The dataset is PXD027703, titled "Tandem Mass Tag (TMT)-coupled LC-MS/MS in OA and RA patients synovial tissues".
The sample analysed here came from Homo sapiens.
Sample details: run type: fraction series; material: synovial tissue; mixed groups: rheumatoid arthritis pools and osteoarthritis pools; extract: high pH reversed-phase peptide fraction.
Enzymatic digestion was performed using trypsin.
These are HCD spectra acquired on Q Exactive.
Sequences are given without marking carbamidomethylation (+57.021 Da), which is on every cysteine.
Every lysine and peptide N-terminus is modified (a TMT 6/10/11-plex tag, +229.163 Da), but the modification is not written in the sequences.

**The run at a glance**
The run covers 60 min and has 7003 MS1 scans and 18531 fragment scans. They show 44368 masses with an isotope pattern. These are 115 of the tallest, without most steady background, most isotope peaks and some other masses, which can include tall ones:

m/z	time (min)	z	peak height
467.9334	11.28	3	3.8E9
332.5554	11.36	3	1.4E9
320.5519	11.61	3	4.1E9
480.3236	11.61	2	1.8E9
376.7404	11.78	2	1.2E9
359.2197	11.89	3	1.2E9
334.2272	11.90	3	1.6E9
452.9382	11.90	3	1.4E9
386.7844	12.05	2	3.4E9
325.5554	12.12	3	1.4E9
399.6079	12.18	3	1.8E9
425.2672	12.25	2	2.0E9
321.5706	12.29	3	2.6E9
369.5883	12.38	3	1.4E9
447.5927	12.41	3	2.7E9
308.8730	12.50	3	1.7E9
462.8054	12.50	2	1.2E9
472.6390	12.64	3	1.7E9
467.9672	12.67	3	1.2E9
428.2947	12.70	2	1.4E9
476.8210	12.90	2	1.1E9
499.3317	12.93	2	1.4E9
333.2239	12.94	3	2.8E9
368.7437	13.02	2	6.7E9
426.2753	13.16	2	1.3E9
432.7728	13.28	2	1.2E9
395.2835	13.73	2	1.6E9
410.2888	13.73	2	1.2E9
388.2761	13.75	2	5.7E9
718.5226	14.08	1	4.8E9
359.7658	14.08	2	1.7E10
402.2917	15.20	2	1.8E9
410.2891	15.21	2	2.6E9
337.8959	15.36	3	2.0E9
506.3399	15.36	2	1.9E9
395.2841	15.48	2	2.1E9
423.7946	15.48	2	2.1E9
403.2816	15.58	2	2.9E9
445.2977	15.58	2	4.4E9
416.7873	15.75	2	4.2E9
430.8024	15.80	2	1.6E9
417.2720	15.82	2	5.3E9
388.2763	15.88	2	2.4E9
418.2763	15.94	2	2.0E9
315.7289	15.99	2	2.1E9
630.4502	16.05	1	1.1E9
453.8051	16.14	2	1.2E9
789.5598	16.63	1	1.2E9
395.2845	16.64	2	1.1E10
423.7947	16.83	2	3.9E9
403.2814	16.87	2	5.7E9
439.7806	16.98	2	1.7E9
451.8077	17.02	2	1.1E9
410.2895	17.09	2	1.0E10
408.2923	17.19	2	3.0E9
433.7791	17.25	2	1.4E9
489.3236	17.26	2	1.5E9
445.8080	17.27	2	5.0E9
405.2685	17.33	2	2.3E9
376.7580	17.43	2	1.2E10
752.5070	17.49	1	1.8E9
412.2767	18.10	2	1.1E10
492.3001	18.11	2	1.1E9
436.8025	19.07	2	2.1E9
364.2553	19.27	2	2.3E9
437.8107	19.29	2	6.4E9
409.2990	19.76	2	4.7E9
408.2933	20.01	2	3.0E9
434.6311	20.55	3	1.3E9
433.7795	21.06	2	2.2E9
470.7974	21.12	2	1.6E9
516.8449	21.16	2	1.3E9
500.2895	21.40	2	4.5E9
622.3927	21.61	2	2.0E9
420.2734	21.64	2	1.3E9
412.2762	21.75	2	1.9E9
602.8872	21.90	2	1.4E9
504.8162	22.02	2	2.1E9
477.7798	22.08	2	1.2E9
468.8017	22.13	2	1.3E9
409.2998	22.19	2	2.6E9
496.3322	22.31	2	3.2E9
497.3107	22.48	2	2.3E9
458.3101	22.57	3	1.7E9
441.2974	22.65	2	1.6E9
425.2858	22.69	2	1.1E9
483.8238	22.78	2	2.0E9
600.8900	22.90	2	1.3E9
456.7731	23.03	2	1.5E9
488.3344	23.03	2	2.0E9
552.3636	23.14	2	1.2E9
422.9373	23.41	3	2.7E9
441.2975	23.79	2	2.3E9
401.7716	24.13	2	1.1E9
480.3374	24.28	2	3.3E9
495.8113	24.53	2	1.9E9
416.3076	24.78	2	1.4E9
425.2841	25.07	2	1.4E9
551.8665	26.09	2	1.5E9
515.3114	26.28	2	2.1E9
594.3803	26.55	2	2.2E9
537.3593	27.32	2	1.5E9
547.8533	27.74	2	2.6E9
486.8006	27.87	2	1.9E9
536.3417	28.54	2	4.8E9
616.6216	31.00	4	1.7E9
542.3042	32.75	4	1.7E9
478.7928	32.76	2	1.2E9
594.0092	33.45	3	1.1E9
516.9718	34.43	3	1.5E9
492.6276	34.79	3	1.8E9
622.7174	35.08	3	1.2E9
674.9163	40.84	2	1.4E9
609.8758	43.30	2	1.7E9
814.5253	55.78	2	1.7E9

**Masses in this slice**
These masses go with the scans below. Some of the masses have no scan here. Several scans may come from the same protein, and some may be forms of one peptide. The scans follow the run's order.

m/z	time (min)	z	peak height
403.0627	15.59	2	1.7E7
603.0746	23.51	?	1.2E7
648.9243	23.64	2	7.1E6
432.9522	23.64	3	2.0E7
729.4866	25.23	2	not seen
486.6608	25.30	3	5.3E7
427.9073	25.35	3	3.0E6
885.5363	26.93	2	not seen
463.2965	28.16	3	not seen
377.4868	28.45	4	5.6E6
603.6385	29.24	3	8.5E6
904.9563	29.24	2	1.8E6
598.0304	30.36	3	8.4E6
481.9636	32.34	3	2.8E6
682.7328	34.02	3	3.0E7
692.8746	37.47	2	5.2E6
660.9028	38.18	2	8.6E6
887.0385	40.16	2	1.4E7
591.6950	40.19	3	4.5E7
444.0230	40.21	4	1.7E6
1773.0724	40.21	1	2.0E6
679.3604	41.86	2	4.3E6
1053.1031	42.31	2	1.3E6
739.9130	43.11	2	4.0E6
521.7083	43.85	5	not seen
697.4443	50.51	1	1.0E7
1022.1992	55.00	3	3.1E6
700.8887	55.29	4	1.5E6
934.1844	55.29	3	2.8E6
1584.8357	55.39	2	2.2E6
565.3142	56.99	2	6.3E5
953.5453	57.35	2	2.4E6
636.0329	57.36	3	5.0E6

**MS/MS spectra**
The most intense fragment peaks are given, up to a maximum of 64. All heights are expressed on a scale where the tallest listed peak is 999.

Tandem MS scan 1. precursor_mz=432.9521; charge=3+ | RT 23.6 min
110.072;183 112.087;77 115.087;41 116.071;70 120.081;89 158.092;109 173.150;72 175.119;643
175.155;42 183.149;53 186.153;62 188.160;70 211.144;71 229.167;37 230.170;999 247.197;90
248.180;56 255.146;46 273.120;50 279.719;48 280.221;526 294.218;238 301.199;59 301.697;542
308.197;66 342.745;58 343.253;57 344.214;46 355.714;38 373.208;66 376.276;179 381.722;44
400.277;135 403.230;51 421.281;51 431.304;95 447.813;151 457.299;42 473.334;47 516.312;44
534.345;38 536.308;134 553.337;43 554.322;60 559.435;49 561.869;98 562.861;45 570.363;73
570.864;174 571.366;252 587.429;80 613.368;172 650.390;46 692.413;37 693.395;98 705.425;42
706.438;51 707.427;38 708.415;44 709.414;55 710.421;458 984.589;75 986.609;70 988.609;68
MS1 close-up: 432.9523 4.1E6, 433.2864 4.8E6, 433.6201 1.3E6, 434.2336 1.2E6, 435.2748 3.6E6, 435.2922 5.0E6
Best match: KPPLIDR
Conf.: 0.95
Source protein: Versican core protein (VCAN, P13611) (or a close relative)
Peaks accounted for: imm R-NH3 at 112.09 | y1-NH3 at 158.09 | y1 at 175.12 | cleaved tag at 230.17 | y2-NH3 at 273.12 | b1^2+ at 294.22 | int. PPL at 308.20 | b2^2+ at 342.75 | y6^2+ at 355.71 | y3 at 403.23 | int. PPLI at 421.28 | b4^2+ at 447.81 | y4 at 516.31 | int. PPLID at 536.31 | a1 at 559.44 | b6^2+ at 561.87 | b1 at 587.43 | y5 at 613.37 | y6-H2O at 692.41 | y6-NH3 at 693.40 | y6 at 710.42

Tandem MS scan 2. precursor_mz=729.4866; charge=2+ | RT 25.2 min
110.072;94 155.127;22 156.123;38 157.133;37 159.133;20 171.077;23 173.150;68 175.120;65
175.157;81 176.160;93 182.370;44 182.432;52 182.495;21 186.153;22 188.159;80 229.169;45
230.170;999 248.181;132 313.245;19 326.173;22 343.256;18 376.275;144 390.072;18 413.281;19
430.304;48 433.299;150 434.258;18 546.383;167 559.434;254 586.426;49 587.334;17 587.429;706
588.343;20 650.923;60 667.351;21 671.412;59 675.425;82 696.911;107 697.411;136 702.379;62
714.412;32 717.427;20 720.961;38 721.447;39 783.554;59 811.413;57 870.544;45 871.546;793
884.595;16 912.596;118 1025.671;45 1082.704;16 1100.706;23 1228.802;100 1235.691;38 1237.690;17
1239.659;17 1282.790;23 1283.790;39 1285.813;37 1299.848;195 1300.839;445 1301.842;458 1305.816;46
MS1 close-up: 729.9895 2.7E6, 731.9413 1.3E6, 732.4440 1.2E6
Best match: KPVELGK
Conf.: 0.98
Source protein: Galactose mutarotase (GALM, Q96C23)
Peaks accounted for: cleaved tag at 230.17 | int. PVE at 326.17 | y1 at 376.28 | y2 at 433.30 | y3 at 546.38 | a1 at 559.43 | b1 at 587.43 | y4 at 675.43 | b3 at 783.55 | y6 at 871.55 | a4 at 884.60 | b4 at 912.60 | b5 at 1025.67 | b6 at 1082.70

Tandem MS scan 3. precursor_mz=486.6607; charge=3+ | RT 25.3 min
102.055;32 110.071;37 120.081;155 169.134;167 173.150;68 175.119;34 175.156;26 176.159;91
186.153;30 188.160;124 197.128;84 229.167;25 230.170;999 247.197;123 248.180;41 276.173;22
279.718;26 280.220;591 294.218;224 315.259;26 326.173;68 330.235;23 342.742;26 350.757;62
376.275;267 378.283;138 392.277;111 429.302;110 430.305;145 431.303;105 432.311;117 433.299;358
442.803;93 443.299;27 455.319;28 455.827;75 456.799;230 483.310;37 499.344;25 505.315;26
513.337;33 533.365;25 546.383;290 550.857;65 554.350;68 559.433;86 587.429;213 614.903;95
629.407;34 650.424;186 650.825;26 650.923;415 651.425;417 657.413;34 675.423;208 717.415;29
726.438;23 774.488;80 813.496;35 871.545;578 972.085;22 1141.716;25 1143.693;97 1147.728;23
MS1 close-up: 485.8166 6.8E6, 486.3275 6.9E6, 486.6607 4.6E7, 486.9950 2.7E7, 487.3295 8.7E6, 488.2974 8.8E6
Same neutral mass as scan 2, in a different charge state and at about the same time. Shared peaks include scan 2's b1, y1, y2, y3, y4 and y6.
Best match: KPVELGK
Conf.: 0.99
Source protein: Galactose mutarotase (GALM, Q96C23)
Peaks accounted for: imm E at 102.06 | cleaved tag at 230.17 | b1^2+ at 294.22 | int. PVE at 326.17 | b2^2+ at 342.74 | y1 at 376.28 | b3^2+ at 392.28 | y2 at 433.30 | b4^2+ at 456.80 | b5^2+ at 513.34 | y3 at 546.38 | a1 at 559.43 | b1 at 587.43 | y4-H2O at 657.41 | y4 at 675.42 | y5 at 774.49 | y6 at 871.55

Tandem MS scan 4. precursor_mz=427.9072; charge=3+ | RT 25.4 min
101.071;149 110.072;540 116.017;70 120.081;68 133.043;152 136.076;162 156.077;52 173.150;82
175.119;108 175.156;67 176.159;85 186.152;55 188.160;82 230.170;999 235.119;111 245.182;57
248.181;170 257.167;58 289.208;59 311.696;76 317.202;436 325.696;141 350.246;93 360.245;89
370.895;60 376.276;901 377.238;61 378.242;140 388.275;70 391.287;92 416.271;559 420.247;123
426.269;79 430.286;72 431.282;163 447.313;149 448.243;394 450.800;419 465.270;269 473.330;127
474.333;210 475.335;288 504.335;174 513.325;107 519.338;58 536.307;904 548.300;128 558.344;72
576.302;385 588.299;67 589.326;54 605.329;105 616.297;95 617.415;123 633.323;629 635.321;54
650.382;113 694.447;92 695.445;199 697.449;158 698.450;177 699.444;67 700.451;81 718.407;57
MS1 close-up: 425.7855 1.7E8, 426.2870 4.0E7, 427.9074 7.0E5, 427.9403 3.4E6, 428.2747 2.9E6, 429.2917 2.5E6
Best match: SMQGLCK
Conf.: 0.99
Source protein: Solute carrier family 25 member 3 (SLC25A3, Q00325)
Peaks accounted for: imm Q at 101.07 | imm C(cam) at 133.04 | cleaved tag at 230.17 | a1 at 289.21 | b1 at 317.20 | y1 at 376.28 | a2 at 420.25 | b2 at 448.24 | y2 at 536.31 | b3 at 576.30 | a4 at 605.33 | b4-NH3 at 616.30 | b4 at 633.32

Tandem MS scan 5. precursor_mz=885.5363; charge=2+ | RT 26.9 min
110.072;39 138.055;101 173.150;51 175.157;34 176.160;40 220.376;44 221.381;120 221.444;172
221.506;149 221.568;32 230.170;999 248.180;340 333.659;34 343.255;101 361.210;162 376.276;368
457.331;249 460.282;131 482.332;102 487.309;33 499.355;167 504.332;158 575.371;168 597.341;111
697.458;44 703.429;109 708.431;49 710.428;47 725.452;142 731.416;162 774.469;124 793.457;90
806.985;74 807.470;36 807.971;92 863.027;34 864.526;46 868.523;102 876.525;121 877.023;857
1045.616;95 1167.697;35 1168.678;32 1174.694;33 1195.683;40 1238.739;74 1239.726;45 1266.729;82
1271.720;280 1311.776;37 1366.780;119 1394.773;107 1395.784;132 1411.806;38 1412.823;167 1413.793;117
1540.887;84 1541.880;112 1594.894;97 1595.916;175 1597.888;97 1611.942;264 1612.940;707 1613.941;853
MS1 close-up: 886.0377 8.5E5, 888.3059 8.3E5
Best match: LRPESALAQAQK
Conf.: 0.99
Source protein: Mitochondrial import receptor subunit TOM70 (TOMM70, O94826)
Peaks accounted for: cleaved tag at 230.17 | b1 at 343.26 | y1 at 376.28 | b2-NH3 at 482.33 | y2-NH3 at 487.31 | b2 at 499.36 | y2 at 504.33 | y3 at 575.37 | a4 at 697.46 | y4 at 703.43 | b4-NH3 at 708.43 | b4 at 725.45 | y5 at 774.47 | p-H2O^2+ at 876.53 | p-NH3^2+ at 877.02 | y8 at 1045.62 | a9 at 1167.70 | b9 at 1195.68 | a10 at 1238.74 | b10 at 1266.73 | y10 at 1271.72 | b11 at 1394.77 | b11 isotope at 1395.78

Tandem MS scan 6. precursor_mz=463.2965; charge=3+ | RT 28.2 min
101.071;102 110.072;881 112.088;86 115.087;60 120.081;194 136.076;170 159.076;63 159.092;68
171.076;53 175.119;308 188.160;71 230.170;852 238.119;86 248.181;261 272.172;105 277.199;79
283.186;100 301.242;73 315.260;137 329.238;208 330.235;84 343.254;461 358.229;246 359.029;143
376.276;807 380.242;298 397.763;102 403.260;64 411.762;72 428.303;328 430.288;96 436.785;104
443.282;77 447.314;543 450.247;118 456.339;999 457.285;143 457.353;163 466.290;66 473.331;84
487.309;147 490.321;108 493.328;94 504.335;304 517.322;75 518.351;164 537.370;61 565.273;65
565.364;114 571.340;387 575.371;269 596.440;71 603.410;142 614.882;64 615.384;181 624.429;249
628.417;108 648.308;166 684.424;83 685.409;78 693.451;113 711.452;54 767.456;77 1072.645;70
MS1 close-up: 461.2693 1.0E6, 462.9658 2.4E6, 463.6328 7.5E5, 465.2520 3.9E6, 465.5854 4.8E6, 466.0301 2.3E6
Best match: QVNITVQK
Conf.: 0.99
Source protein: Very-long-chain (3R)-3-hydroxyacyl-CoA dehydratase 3 (HACD3, Q9P035)
Peaks accounted for: imm Q at 101.07 | cleaved tag at 230.17 | a1 at 330.24 | b1 at 358.23 | y1 at 376.28 | y6^2+ at 466.29 | y2-NH3 at 487.31 | y2 at 504.34 | b3 at 571.34 | b4 at 684.42 | b5-H2O at 767.46

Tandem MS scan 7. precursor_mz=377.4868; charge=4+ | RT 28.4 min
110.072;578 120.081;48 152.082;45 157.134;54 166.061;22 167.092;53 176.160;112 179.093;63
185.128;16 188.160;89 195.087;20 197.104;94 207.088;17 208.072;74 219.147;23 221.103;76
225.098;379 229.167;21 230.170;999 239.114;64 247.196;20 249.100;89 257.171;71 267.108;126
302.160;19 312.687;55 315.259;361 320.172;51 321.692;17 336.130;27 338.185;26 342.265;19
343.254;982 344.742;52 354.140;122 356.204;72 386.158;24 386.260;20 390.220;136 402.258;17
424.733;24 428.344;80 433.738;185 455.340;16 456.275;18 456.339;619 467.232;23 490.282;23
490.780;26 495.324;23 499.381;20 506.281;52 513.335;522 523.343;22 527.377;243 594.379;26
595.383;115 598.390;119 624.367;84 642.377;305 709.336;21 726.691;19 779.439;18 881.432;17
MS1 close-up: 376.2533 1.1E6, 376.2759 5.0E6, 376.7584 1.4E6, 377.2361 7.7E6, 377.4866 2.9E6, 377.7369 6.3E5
Best match: LLALSHEHK as its M+1 isotope
Conf.: 0.99
Source protein: Myomesin-1 (MYOM1, P52179)
Peaks accounted for: imm H at 110.07 | int. LA-CO at 157.13 | int. LA at 185.13 | int. SH-CO at 197.10 | int. SH-H2O at 207.09 | int. SH at 225.10 | cleaved tag at 230.17 | int. HE-CO at 239.11 | int. HE-H2O at 249.10 | y2^2+ at 257.17 | int. HE at 267.11 | y3-H2O^2+ at 312.69 | a1 at 315.26 | int. LSH-H2O at 320.17 | y3^2+ at 321.69 | int. SHE-H2O at 336.13 | int. LSH at 338.19 | b1 at 343.25 | int. SHE at 354.14 | y4^2+ at 390.22 | y5-H2O^2+ at 424.73 | a2 at 428.34 | y5^2+ at 433.74 | b2 at 456.34 | y6^2+ at 490.28 | y6^2+ isotope at 490.78 | y2-H2O at 495.32 | a3 at 499.38 | y2 at 513.34 | b3 at 527.38 | y3-H2O at 624.37 | y3 at 642.38 | y4 at 779.44

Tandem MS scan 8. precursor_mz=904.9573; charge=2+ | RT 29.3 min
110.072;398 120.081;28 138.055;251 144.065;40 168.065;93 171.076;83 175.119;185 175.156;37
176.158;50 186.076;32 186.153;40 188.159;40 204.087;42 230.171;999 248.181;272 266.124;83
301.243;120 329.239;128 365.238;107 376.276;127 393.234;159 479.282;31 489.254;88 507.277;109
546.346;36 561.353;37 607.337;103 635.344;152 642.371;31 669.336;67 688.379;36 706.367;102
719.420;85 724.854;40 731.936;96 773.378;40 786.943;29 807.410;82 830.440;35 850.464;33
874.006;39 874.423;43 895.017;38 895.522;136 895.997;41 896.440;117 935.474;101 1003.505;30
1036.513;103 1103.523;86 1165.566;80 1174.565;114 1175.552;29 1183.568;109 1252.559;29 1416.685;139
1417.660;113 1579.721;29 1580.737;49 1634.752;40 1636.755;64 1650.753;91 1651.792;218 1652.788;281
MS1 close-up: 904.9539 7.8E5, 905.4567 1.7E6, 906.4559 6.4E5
Best match: YNQATQTFHQWR
Conf.: 0.99
Source protein: Protein enabled homolog (ENAH, Q8N8S7)
Peaks accounted for: imm H at 110.07 | imm F at 120.08 | y1 at 175.12 | cleaved tag at 230.17 | a1 at 365.24 | b1 at 393.23 | a2 at 479.28 | y3 at 489.25 | b2 at 507.28 | a3 at 607.34 | b3 at 635.34 | b4 at 706.37 | b10^2+ at 724.85 | y5 at 773.38 | b5 at 807.41 | y6 at 874.42 | p-NH3^2+ at 896.44 | b6 at 935.47 | b7 at 1036.51 | y8 at 1103.52 | b8-H2O at 1165.57 | y9 at 1174.57 | b8 at 1183.57 | y11 at 1416.69 | b11 at 1634.75

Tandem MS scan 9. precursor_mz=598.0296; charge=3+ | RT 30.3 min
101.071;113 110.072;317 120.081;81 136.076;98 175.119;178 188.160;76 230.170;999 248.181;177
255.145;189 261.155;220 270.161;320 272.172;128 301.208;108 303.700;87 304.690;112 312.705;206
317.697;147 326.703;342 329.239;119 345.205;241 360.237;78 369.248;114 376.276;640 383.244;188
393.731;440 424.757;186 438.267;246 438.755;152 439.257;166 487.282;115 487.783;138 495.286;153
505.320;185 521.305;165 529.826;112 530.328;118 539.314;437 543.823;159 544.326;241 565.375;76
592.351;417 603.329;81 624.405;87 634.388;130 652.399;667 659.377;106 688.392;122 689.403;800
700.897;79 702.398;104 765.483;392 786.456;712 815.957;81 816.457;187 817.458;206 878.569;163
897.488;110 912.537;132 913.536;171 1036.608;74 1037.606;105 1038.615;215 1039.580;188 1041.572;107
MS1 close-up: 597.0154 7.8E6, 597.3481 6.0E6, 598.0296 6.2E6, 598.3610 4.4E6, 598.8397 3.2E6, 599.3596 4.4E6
Best match: AHTLILQPPSEK
Conf.: 0.99
Source protein: Endoplasmic reticulum transmembrane helix translocase (ATP13A1, Q9HD20)
Peaks accounted for: imm Q at 101.07 | imm H at 110.07 | cleaved tag at 230.17 | b3-H2O^2+ at 261.16 | b3^2+ at 270.16 | b1 at 301.21 | b4-H2O^2+ at 317.70 | b4^2+ at 326.70 | y4^2+ at 345.21 | y1 at 376.28 | b5^2+ at 383.24 | y5^2+ at 393.73 | b2 at 438.27 | y2 at 505.32 | b3-H2O at 521.31 | b3 at 539.31 | y3 at 592.35 | a4 at 624.41 | b4-H2O at 634.39 | b4 at 652.40 | y4 at 689.40 | b5 at 765.48 | y5 at 786.46 | b6 at 878.57 | y6-NH3 at 897.49

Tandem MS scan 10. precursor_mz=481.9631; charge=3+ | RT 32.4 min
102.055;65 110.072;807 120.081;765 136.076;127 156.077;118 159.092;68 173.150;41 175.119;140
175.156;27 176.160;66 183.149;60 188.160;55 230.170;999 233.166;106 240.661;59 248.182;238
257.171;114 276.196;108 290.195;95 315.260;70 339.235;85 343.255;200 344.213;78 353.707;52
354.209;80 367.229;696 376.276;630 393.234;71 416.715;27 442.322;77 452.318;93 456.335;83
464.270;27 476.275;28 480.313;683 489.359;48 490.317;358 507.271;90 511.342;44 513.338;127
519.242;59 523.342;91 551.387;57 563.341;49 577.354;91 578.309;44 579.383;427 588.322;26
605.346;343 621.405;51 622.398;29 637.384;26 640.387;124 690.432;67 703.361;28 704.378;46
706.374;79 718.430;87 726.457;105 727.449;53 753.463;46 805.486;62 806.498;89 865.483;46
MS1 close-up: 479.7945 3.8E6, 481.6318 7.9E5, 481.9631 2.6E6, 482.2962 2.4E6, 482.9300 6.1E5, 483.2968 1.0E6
Best match: HLVFIDNK
Conf.: 0.99
Source protein: Golgi-associated kinase 1B (GASK1B, Q6UWH4)
Peaks accounted for: imm H at 110.07 | imm F at 120.08 | cleaved tag at 230.17 | b2^2+ at 240.66 | b3^2+ at 290.20 | a1 at 339.24 | b1 at 367.23 | y1 at 376.28 | a2 at 452.32 | b2 at 480.31 | y2 at 490.32 | a3 at 551.39 | b3 at 579.38 | y3-NH3 at 588.32 | y3 at 605.35 | y4 at 718.43 | b4 at 726.46

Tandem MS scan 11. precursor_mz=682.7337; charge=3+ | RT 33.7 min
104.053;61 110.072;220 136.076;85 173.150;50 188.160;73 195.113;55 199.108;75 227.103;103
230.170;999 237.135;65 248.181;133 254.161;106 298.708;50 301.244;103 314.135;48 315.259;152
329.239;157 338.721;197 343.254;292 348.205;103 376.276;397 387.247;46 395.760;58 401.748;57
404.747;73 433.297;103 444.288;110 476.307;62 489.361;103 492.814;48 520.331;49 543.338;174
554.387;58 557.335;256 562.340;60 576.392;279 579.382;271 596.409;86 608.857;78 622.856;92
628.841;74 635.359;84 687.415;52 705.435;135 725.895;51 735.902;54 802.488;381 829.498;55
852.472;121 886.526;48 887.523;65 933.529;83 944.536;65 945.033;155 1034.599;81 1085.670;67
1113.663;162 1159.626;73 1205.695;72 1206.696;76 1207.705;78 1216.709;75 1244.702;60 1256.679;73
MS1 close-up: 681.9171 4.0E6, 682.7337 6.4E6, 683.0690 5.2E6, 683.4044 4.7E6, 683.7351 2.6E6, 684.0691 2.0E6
Best match: LPRPPPPEMPESLK
Conf.: 0.99
Source protein: Solute carrier family 25 member 3 (SLC25A3, Q00325)
Peaks accounted for: imm M at 104.05 | int. PP at 195.11 | int. PE-CO at 199.11 | int. PE at 227.10 | cleaved tag at 230.17 | int. PR at 254.16 | b3^2+ at 298.71 | int. PES at 314.14 | a1 at 315.26 | b4-NH3^2+ at 338.72 | b1 at 343.25 | y1 at 376.28 | b5-NH3^2+ at 387.25 | b5^2+ at 395.76 | y5^2+ at 401.75 | b6^2+ at 444.29 | y2 at 489.36 | b7^2+ at 492.81 | b8^2+ at 557.34 | y3 at 576.39 | b3-NH3 at 579.38 | b3 at 596.41 | b9^2+ at 622.86 | y9^2+ at 628.84 | y4 at 705.44 | y11^2+ at 725.90 | b11^2+ at 735.90 | y5 at 802.49 | y13^2+ at 852.47 | y6 at 933.53 | a8 at 1085.67 | b8 at 1113.66 | y8 at 1159.63 | a9 at 1216.71 | b9 at 1244.70 | y9 at 1256.68

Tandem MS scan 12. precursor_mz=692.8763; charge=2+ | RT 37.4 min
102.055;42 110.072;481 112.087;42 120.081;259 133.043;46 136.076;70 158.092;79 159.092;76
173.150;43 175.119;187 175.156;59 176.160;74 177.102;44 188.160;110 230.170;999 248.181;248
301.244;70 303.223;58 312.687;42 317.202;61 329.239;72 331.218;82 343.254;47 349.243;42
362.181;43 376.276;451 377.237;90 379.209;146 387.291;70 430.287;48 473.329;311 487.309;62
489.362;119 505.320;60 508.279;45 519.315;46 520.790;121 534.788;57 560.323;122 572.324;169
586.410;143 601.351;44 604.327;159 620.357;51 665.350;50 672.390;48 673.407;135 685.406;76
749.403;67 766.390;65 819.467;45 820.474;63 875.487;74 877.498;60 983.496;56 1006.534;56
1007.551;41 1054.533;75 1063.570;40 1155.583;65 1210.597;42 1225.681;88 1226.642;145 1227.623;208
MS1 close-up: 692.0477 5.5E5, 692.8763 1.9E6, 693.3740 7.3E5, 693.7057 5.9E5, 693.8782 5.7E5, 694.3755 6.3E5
Best match: TAGTLFGEGFR
Conf.: 0.99
Source protein: ATPase family AAA domain-containing protein 3A (ATAD3A, Q9NVI7) (or a close relative)
Peaks accounted for: imm E at 102.06 | imm R-NH3 at 112.09 | imm F at 120.08 | y1-NH3 at 158.09 | y1 at 175.12 | cleaved tag at 230.17 | a1 at 303.22 | b1 at 331.22 | y3-NH3 at 362.18 | y3 at 379.21 | b4 at 560.32 | b5 at 673.41 | b6 at 820.47 | b7 at 877.50 | y9 at 983.50 | b8 at 1006.53 | y10 at 1054.53 | b9 at 1063.57

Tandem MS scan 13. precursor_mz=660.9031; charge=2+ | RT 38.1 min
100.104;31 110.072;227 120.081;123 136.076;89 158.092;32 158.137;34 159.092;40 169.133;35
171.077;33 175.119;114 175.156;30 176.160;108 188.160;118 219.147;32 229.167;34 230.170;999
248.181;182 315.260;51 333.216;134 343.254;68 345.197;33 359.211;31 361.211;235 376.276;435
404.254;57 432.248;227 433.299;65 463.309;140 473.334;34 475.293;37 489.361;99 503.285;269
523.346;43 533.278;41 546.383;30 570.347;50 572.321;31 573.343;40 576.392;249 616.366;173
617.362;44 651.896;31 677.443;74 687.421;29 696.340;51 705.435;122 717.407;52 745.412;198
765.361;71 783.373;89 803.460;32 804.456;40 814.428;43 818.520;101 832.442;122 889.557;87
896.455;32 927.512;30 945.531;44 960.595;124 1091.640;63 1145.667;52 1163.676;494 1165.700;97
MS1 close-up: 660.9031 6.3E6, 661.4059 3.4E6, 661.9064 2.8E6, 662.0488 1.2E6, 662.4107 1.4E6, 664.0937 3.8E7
Best match: MAALESLK
Conf.: 0.99
Source protein: Myomesin-1 (MYOM1, P52179)
Peaks accounted for: cleaved tag at 230.17 | a1 at 333.22 | b1 at 361.21 | y1 at 376.28 | a2 at 404.25 | b2 at 432.25 | a3 at 475.29 | y2 at 489.36 | b3 at 503.29 | y3 at 576.39 | b4 at 616.37 | p-H2O^2+ at 651.90 | y4-H2O at 687.42 | y4 at 705.44 | b5 at 745.41 | b6-H2O at 814.43 | y5 at 818.52 | b6 at 832.44 | y6 at 889.56 | b7-H2O at 927.51 | b7 at 945.53 | y7 at 960.60

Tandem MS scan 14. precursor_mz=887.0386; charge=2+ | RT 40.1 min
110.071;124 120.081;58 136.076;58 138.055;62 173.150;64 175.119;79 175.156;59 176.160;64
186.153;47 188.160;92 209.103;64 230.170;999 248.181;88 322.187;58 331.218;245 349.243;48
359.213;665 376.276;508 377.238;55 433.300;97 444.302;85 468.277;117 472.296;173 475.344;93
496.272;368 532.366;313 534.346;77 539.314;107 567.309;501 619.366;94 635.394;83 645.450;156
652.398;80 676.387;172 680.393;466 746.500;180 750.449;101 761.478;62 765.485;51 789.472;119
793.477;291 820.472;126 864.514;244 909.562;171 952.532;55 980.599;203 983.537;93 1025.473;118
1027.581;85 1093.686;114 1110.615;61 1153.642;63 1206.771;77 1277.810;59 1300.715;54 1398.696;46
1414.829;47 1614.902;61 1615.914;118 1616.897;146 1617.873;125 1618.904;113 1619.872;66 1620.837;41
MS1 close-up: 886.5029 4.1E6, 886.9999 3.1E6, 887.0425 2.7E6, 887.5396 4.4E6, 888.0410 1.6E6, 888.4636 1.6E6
Best match: EHALLAYTLGVK
Conf.: 0.99
Source protein: Elongation factor 1-alpha 1 (EEF1A1, P68104) (or a close relative)
Peaks accounted for: imm H at 110.07 | imm Y at 136.08 | int. HA at 209.10 | cleaved tag at 230.17 | int. HAL at 322.19 | a1 at 331.22 | b1 at 359.21 | y1 at 376.28 | a2 at 468.28 | y2 at 475.34 | b2 at 496.27 | y3 at 532.37 | a3 at 539.31 | b3 at 567.31 | y4 at 645.45 | a4 at 652.40 | b4 at 680.39 | y5 at 746.50 | a5 at 765.49 | b5 at 793.48 | b6 at 864.51 | y6 at 909.56 | y7 at 980.60 | b7 at 1027.58 | y8 at 1093.69 | b8-H2O at 1110.62 | y9 at 1206.77 | y10 at 1277.81
Likely interfering peptide: EIFGLYGQTTGK, 2+, precursor 886.50. Ions: y2 at 433.30 | b2 at 472.30 | y3 at 534.35 | b3 at 619.37 | y4 at 635.39 | b4 at 676.39 | b5 at 789.47 | y6 at 820.47 | b6 at 952.53 | y7 at 983.54 | y9 at 1153.64 | y10 at 1300.72

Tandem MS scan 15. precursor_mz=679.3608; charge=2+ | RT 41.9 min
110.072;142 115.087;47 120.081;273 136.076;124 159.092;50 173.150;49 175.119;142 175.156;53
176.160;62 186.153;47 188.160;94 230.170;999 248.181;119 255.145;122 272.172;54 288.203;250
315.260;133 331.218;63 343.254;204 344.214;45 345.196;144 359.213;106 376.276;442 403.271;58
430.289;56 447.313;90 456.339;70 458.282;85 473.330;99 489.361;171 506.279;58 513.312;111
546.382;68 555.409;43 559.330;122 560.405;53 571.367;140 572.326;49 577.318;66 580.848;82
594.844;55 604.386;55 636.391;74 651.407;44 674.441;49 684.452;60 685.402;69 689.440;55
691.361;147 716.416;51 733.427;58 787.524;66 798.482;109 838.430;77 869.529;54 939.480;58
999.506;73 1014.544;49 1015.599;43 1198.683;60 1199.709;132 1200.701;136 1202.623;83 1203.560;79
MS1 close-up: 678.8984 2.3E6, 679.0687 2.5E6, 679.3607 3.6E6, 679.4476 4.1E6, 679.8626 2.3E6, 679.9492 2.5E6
Best match: EFANFTFPR
Conf.: 0.99
Source protein: Sorting nexin-27 (SNX27, Q96L92)
Peaks accounted for: imm F at 120.08 | y1 at 175.12 | cleaved tag at 230.17 | y2-NH3 at 255.15 | y2 at 272.17 | a1 at 331.22 | b1 at 359.21 | b2 at 506.28 | b3 at 577.32 | b4 at 691.36 | b5 at 838.43 | b6 at 939.48 | y8 at 999.51

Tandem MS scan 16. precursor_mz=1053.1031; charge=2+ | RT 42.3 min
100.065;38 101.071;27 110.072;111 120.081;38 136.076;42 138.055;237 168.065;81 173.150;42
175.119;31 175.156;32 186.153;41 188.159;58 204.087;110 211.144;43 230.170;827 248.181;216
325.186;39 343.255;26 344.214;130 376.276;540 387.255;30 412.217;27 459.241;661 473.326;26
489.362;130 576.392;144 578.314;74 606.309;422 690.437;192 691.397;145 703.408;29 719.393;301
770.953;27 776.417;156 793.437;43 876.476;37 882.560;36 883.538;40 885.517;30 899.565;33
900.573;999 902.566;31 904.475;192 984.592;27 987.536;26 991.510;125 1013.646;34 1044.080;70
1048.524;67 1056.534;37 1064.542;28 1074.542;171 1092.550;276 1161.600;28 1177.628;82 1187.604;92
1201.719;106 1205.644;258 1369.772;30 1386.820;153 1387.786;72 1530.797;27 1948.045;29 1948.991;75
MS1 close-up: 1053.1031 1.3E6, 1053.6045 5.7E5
Best match: NDFIGQSTIPLNSLK
Conf.: 0.99
Source protein: 1-phosphatidylinositol 4,5-bisphosphate phosphodiesterase delta-1 (PLCD1, P51178)
Peaks accounted for: imm Q at 101.07 | imm F at 120.08 | int. IP at 211.14 | cleaved tag at 230.17 | int. PLN at 325.19 | b1 at 344.21 | y1 at 376.28 | int. PLNS at 412.22 | b2 at 459.24 | y2 at 489.36 | y3 at 576.39 | a3 at 578.31 | b3 at 606.31 | y4 at 690.44 | a4 at 691.40 | b4 at 719.39 | b5 at 776.42 | a6 at 876.48 | y6-H2O at 882.56 | y6-NH3 at 883.54 | y6 at 900.57 | b6 at 904.48 | b7 at 991.51 | b8-H2O at 1074.54 | b8 at 1092.55 | b9 at 1205.64 | y11 at 1386.82

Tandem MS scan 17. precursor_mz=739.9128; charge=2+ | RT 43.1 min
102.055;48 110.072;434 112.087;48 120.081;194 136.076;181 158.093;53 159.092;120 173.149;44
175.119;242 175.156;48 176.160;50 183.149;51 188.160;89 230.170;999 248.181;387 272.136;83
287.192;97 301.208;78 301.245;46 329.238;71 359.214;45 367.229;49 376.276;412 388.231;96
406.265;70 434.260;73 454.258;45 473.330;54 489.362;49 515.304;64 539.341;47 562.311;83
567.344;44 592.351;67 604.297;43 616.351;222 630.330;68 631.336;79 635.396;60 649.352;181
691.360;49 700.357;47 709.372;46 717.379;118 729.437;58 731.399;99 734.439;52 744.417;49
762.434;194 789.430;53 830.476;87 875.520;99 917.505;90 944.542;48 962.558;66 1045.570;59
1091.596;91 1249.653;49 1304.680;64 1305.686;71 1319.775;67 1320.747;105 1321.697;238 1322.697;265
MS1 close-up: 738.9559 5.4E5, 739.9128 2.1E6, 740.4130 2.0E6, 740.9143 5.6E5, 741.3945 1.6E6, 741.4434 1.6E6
Best match: GFQSLLSEVNR
Conf.: 0.99
Source protein: Serpin B8 (SERPINB8, P50452)
Peaks accounted for: imm E at 102.06 | imm R-NH3 at 112.09 | imm F at 120.08 | y1-NH3 at 158.09 | y1 at 175.12 | cleaved tag at 230.17 | y2-NH3 at 272.14 | b1 at 287.19 | y3 at 388.23 | a2 at 406.27 | b2 at 434.26 | b3 at 562.31 | y5 at 604.30 | b4-H2O at 631.34 | b4 at 649.35 | y6-NH3 at 700.36 | y6 at 717.38 | p-NH3^2+ at 731.40 | a5 at 734.44 | b5-H2O at 744.42 | b5 at 762.43 | y7 at 830.48 | b6 at 875.52 | y8 at 917.51 | b7-H2O at 944.54 | b7 at 962.56 | y9 at 1045.57 | b8 at 1091.60

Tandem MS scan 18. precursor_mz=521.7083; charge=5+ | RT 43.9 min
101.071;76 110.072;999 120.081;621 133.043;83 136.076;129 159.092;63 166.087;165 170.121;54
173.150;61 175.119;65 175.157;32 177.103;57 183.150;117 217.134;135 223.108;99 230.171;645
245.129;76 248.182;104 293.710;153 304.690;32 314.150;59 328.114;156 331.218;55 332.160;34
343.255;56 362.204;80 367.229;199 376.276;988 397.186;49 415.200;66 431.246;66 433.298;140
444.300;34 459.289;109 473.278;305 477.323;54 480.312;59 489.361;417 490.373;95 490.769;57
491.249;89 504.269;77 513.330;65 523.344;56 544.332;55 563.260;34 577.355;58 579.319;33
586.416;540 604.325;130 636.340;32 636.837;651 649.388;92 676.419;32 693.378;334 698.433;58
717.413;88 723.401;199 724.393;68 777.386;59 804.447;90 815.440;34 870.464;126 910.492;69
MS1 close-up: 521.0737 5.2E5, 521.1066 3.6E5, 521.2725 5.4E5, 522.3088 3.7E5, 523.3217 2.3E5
Best match: TCPKPDDLPFSTVVPLK as its M+3 isotope
Conf.: 0.99
Source protein: Beta-2-glycoprotein 1 (APOH, P02749)
Peaks accounted for: imm F at 120.08 | imm C(cam) at 133.04 | int. PF-CO at 217.13 | cleaved tag at 230.17 | int. PF at 245.13 | y3^2+ at 293.71 | int. PFS-H2O at 314.15 | int. PDD at 328.11 | b1 at 331.22 | int. PFS at 332.16 | y1 at 376.28 | b4^2+ at 473.28 | y2 at 489.36 | b2 at 491.25 | b6^2+ at 579.32 | y3 at 586.42 | b7^2+ at 636.84 | b8^2+ at 693.38 | b10^2+ at 815.44

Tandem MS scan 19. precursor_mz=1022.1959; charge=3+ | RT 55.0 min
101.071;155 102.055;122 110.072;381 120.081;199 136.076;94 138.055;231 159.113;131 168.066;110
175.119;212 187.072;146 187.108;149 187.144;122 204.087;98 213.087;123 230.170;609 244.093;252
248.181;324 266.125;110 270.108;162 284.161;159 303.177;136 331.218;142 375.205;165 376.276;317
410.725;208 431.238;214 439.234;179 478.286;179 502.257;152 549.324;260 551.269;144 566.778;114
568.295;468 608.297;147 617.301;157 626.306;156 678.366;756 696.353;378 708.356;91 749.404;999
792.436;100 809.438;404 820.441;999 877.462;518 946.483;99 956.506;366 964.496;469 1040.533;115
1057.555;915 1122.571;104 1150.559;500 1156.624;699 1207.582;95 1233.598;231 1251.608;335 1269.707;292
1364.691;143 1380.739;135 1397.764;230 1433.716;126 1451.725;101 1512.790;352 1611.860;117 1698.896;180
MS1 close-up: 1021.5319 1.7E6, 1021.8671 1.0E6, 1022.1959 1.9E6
Best match: TFAEAAGSGETLSVDQLVTFLQHQQR as its M+2 isotope
Conf.: 0.99
Source protein: 1-phosphatidylinositol 4,5-bisphosphate phosphodiesterase delta-1 (PLCD1, P51178)
Peaks accounted for: imm Q at 101.07 | imm E at 102.06 | imm H at 110.07 | imm F at 120.08 | int. SV-CO at 159.11 | y1 at 175.12 | int. GE at 187.07 | int. SV at 187.11 | cleaved tag at 230.17 | int. DQ at 244.09 | int. QH at 266.13 | y2 at 303.18 | b1 at 331.22 | y3 at 431.24 | b2 at 478.29 | b3 at 549.32 | y4-NH3 at 551.27 | y4 at 568.30 | b4 at 678.37 | y5 at 696.35 | b5 at 749.40 | y6 at 809.44 | b6 at 820.44 | b7 at 877.46 | b8-H2O at 946.48 | y7 at 956.51 | b8 at 964.50 | y8-NH3 at 1040.53 | y8 at 1057.56 | a10 at 1122.57 | b10 at 1150.56 | y9 at 1156.62 | b11-H2O at 1233.60 | b11 at 1251.61 | y10 at 1269.71 | b12 at 1364.69 | y11-NH3 at 1380.74 | y11 at 1397.76 | b13-H2O at 1433.72 | b13 at 1451.73 | y12 at 1512.79 | y13 at 1611.86 | y14 at 1698.90

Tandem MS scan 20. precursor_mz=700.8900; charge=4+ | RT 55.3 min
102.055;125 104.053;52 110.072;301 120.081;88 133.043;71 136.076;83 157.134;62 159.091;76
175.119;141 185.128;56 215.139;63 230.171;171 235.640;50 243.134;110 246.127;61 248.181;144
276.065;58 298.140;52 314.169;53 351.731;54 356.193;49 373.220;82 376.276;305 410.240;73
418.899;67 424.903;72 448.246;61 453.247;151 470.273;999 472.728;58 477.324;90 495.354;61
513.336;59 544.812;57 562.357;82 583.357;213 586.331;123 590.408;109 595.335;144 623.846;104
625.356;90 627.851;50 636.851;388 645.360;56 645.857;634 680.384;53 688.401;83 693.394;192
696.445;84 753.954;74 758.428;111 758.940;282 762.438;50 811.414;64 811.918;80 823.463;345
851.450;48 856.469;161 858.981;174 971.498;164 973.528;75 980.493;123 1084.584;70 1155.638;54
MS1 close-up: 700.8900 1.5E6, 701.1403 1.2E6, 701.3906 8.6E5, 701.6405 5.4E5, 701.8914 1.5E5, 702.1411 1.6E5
Best match: KDGNASGTTLLEALDCILPPTR
Conf.: 0.99
Source protein: Elongation factor 1-alpha 1 (EEF1A1, P68104) (or a close relative)
Peaks accounted for: imm E at 102.06 | imm C(cam) at 133.04 | int. AL-CO at 157.13 | y1 at 175.12 | int. AL at 185.13 | int. TL at 215.14 | cleaved tag at 230.17 | y4^2+ at 235.64 | int. LE at 243.13 | int. DC at 276.07 | int. LEA at 314.17 | b2^2+ at 351.73 | y3-NH3 at 356.19 | y3 at 373.22 | y4-NH3 at 453.25 | y4 at 470.27 | b7^2+ at 544.81 | y5 at 583.36 | b8-H2O^2+ at 586.33 | b8^2+ at 595.34 | b9-H2O^2+ at 636.85 | b9^2+ at 645.86 | b10-H2O^2+ at 693.39 | y6 at 696.45 | b11^2+ at 758.94 | b12^2+ at 823.46 | y7 at 856.47 | b13^2+ at 858.98 | y8 at 971.50 | y9 at 1084.58

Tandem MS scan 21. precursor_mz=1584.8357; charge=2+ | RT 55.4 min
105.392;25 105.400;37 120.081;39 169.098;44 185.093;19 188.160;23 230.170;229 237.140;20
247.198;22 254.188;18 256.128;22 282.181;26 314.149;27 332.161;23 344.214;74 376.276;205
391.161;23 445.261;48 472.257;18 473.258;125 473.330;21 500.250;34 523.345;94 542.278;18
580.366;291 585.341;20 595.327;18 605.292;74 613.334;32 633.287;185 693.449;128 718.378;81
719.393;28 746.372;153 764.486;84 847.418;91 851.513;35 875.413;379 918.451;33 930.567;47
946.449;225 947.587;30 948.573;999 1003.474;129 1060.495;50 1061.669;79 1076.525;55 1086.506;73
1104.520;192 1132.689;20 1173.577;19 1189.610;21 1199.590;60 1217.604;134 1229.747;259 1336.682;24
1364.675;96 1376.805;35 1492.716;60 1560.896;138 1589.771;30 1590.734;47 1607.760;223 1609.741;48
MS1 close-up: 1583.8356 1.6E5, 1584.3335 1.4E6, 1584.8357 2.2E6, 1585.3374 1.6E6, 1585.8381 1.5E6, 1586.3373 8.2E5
Best match: NECLEAGTLFQDPSFPAIPSALGFK as its M+1 isotope
Conf.: 0.99
Source protein: Calpain-2 catalytic subunit (CAPN2, P17655)
Peaks accounted for: imm F at 120.08 | int. PA at 169.10 | int. PS at 185.09 | cleaved tag at 230.17 | int. PSA at 256.13 | int. PAI at 282.18 | int. PSF-H2O at 314.15 | int. PSF at 332.16 | b1 at 344.21 | y1 at 376.28 | int. FQD at 391.16 | a2 at 445.26 | b2 at 473.26 | int. PSFPA at 500.25 | y2 at 523.35 | y3 at 580.37 | a3 at 605.29 | int. PSFPAI at 613.33 | b3 at 633.29 | y4 at 693.45 | a4 at 718.38 | b4 at 746.37 | y5 at 764.49 | a5 at 847.42 | y6 at 851.51 | b5 at 875.41 | a6 at 918.45 | y7-H2O at 930.57 | b6 at 946.45 | y7 at 948.57 | b7 at 1003.47 | a8 at 1076.53 | b8-H2O at 1086.51 | b8 at 1104.52 | y9 at 1132.69 | a9 at 1189.61 | b9-H2O at 1199.59 | b9 at 1217.60 | y10 at 1229.75 | a10 at 1336.68 | b10 at 1364.68 | y11 at 1376.81 | y13 at 1560.90 | b12-NH3 at 1590.73 | b12 at 1607.76

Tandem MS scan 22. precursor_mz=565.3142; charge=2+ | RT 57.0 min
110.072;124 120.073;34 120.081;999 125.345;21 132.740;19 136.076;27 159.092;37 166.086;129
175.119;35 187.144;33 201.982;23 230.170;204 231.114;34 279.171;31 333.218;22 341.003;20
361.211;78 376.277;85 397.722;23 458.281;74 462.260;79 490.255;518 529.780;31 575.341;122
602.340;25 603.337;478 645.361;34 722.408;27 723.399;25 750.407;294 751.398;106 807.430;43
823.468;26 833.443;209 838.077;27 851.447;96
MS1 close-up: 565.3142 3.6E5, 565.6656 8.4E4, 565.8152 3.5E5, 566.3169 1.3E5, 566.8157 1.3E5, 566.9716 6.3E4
Best match: MEIFTLF
Conf.: 0.99
Source protein: Raftlin (RFTN1, Q14699)
Peaks accounted for: imm F at 120.08 | y1 at 166.09 | cleaved tag at 230.17 | y2 at 279.17 | a1 at 333.22 | b1 at 361.21 | a2 at 462.26 | b2 at 490.26 | a3 at 575.34 | b3 at 603.34 | a4 at 722.41 | b4 at 750.41 | y6-H2O at 751.40 | b5-H2O at 833.44 | b5 at 851.45

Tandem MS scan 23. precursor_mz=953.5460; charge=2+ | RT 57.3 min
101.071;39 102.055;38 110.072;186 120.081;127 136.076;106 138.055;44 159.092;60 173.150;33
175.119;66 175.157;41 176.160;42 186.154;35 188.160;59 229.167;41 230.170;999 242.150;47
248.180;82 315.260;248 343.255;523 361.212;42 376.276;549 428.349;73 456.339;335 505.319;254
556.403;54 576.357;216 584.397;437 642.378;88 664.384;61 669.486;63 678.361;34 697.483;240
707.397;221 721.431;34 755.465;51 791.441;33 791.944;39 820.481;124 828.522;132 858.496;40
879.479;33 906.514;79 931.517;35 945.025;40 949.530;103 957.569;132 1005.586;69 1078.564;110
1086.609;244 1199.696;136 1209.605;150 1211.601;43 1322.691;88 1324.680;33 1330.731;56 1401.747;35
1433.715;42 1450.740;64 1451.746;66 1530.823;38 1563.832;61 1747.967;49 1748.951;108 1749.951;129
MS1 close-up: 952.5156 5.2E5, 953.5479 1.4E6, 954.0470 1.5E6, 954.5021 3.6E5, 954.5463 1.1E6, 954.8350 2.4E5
Best match: LIQLMEEIMAEK
Conf.: 0.99
Source protein: Probable ATP-dependent RNA helicase DDX17 (DDX17, Q92841)
Peaks accounted for: imm Q at 101.07 | imm E at 102.06 | cleaved tag at 230.17 | int. IQ at 242.15 | a1 at 315.26 | b1 at 343.26 | y1 at 376.28 | a2 at 428.35 | b2 at 456.34 | y2 at 505.32 | a3 at 556.40 | y3 at 576.36 | b3 at 584.40 | a4 at 669.49 | b4 at 697.48 | y4 at 707.40 | y5 at 820.48 | b5 at 828.52 | y6-H2O at 931.52 | p-NH3^2+ at 945.03 | y6 at 949.53 | b6 at 957.57 | y7 at 1078.56 | b7 at 1086.61 | b8 at 1199.70 | y8 at 1209.61 | y9 at 1322.69 | b9 at 1330.73 | y10-NH3 at 1433.72 | y10 at 1450.74 | y10 isotope at 1451.75 | b11 at 1530.82 | y11 at 1563.83

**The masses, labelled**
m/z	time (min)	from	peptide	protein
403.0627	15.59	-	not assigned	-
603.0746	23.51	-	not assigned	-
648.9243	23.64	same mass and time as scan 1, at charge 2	KPPLIDR	VCAN (or a close relative)
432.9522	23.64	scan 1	KPPLIDR	VCAN (or a close relative)
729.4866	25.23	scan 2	KPVELGK	GALM
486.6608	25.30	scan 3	KPVELGK	GALM
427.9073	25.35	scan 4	SMQGLCK	SLC25A3
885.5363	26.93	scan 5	LRPESALAQAQK	TOMM70
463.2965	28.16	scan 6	QVNITVQK	HACD3
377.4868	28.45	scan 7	LLALSHEHK as its M+1 isotope	MYOM1
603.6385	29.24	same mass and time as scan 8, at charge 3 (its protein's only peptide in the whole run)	YNQATQTFHQWR	ENAH (rests on one peptide)
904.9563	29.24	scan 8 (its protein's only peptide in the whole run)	YNQATQTFHQWR	ENAH (rests on one peptide)
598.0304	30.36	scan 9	AHTLILQPPSEK	ATP13A1
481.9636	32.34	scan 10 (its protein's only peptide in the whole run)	HLVFIDNK	GASK1B (rests on one peptide)
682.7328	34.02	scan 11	LPRPPPPEMPESLK	SLC25A3
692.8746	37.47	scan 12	TAGTLFGEGFR	ATAD3A (or a close relative)
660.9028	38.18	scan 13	MAALESLK	MYOM1
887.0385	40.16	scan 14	EHALLAYTLGVK	EEF1A1 (or a close relative)
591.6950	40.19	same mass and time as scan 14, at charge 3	EHALLAYTLGVK	EEF1A1 (or a close relative)
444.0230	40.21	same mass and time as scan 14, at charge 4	EHALLAYTLGVK	EEF1A1 (or a close relative)
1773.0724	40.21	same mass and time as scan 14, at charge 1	EHALLAYTLGVK	EEF1A1 (or a close relative)
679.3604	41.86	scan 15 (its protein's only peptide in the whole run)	EFANFTFPR	SNX27 (rests on one peptide)
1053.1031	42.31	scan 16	NDFIGQSTIPLNSLK	PLCD1
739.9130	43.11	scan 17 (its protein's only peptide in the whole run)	GFQSLLSEVNR	SERPINB8 (rests on one peptide)
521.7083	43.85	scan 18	TCPKPDDLPFSTVVPLK as its M+3 isotope	APOH
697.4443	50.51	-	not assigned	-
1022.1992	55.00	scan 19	TFAEAAGSGETLSVDQLVTFLQHQQR as its M+2 isotope	PLCD1
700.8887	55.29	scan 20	KDGNASGTTLLEALDCILPPTR	EEF1A1 (or a close relative)
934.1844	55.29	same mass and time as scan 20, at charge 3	KDGNASGTTLLEALDCILPPTR	EEF1A1 (or a close relative)
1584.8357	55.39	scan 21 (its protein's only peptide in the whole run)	NECLEAGTLFQDPSFPAIPSALGFK as its M+1 isotope	CAPN2 (rests on one peptide)
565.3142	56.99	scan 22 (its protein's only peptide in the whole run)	MEIFTLF	RFTN1 (rests on one peptide)
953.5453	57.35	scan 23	LIQLMEEIMAEK	DDX17
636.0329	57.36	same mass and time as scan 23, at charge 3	LIQLMEEIMAEK	DDX17

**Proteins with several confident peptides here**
- Scans 4 and 11: 2 peptides of Solute carrier family 25 member 3 (SLC25A3, Q00325). These scans cover residues 131-137 and 342-355 of its 362 residues.
- Scans 7 and 13: 2 peptides of Myomesin-1 (MYOM1, P52179). These scans cover residues 1232-1240 and 1672-1679 of its 1685 residues.
- Scans 14 and 20: 2 peptides of Elongation factor 1-alpha 1 (EEF1A1, P68104). These scans cover residues 135-146 and 219-240 of its 462 residues. Each could also come from a close relative.
- Scans 16 and 19: 2 peptides of 1-phosphatidylinositol 4,5-bisphosphate phosphodiesterase delta-1 (PLCD1, P51178). These scans cover residues 217-242 and 713-727 of its 756 residues.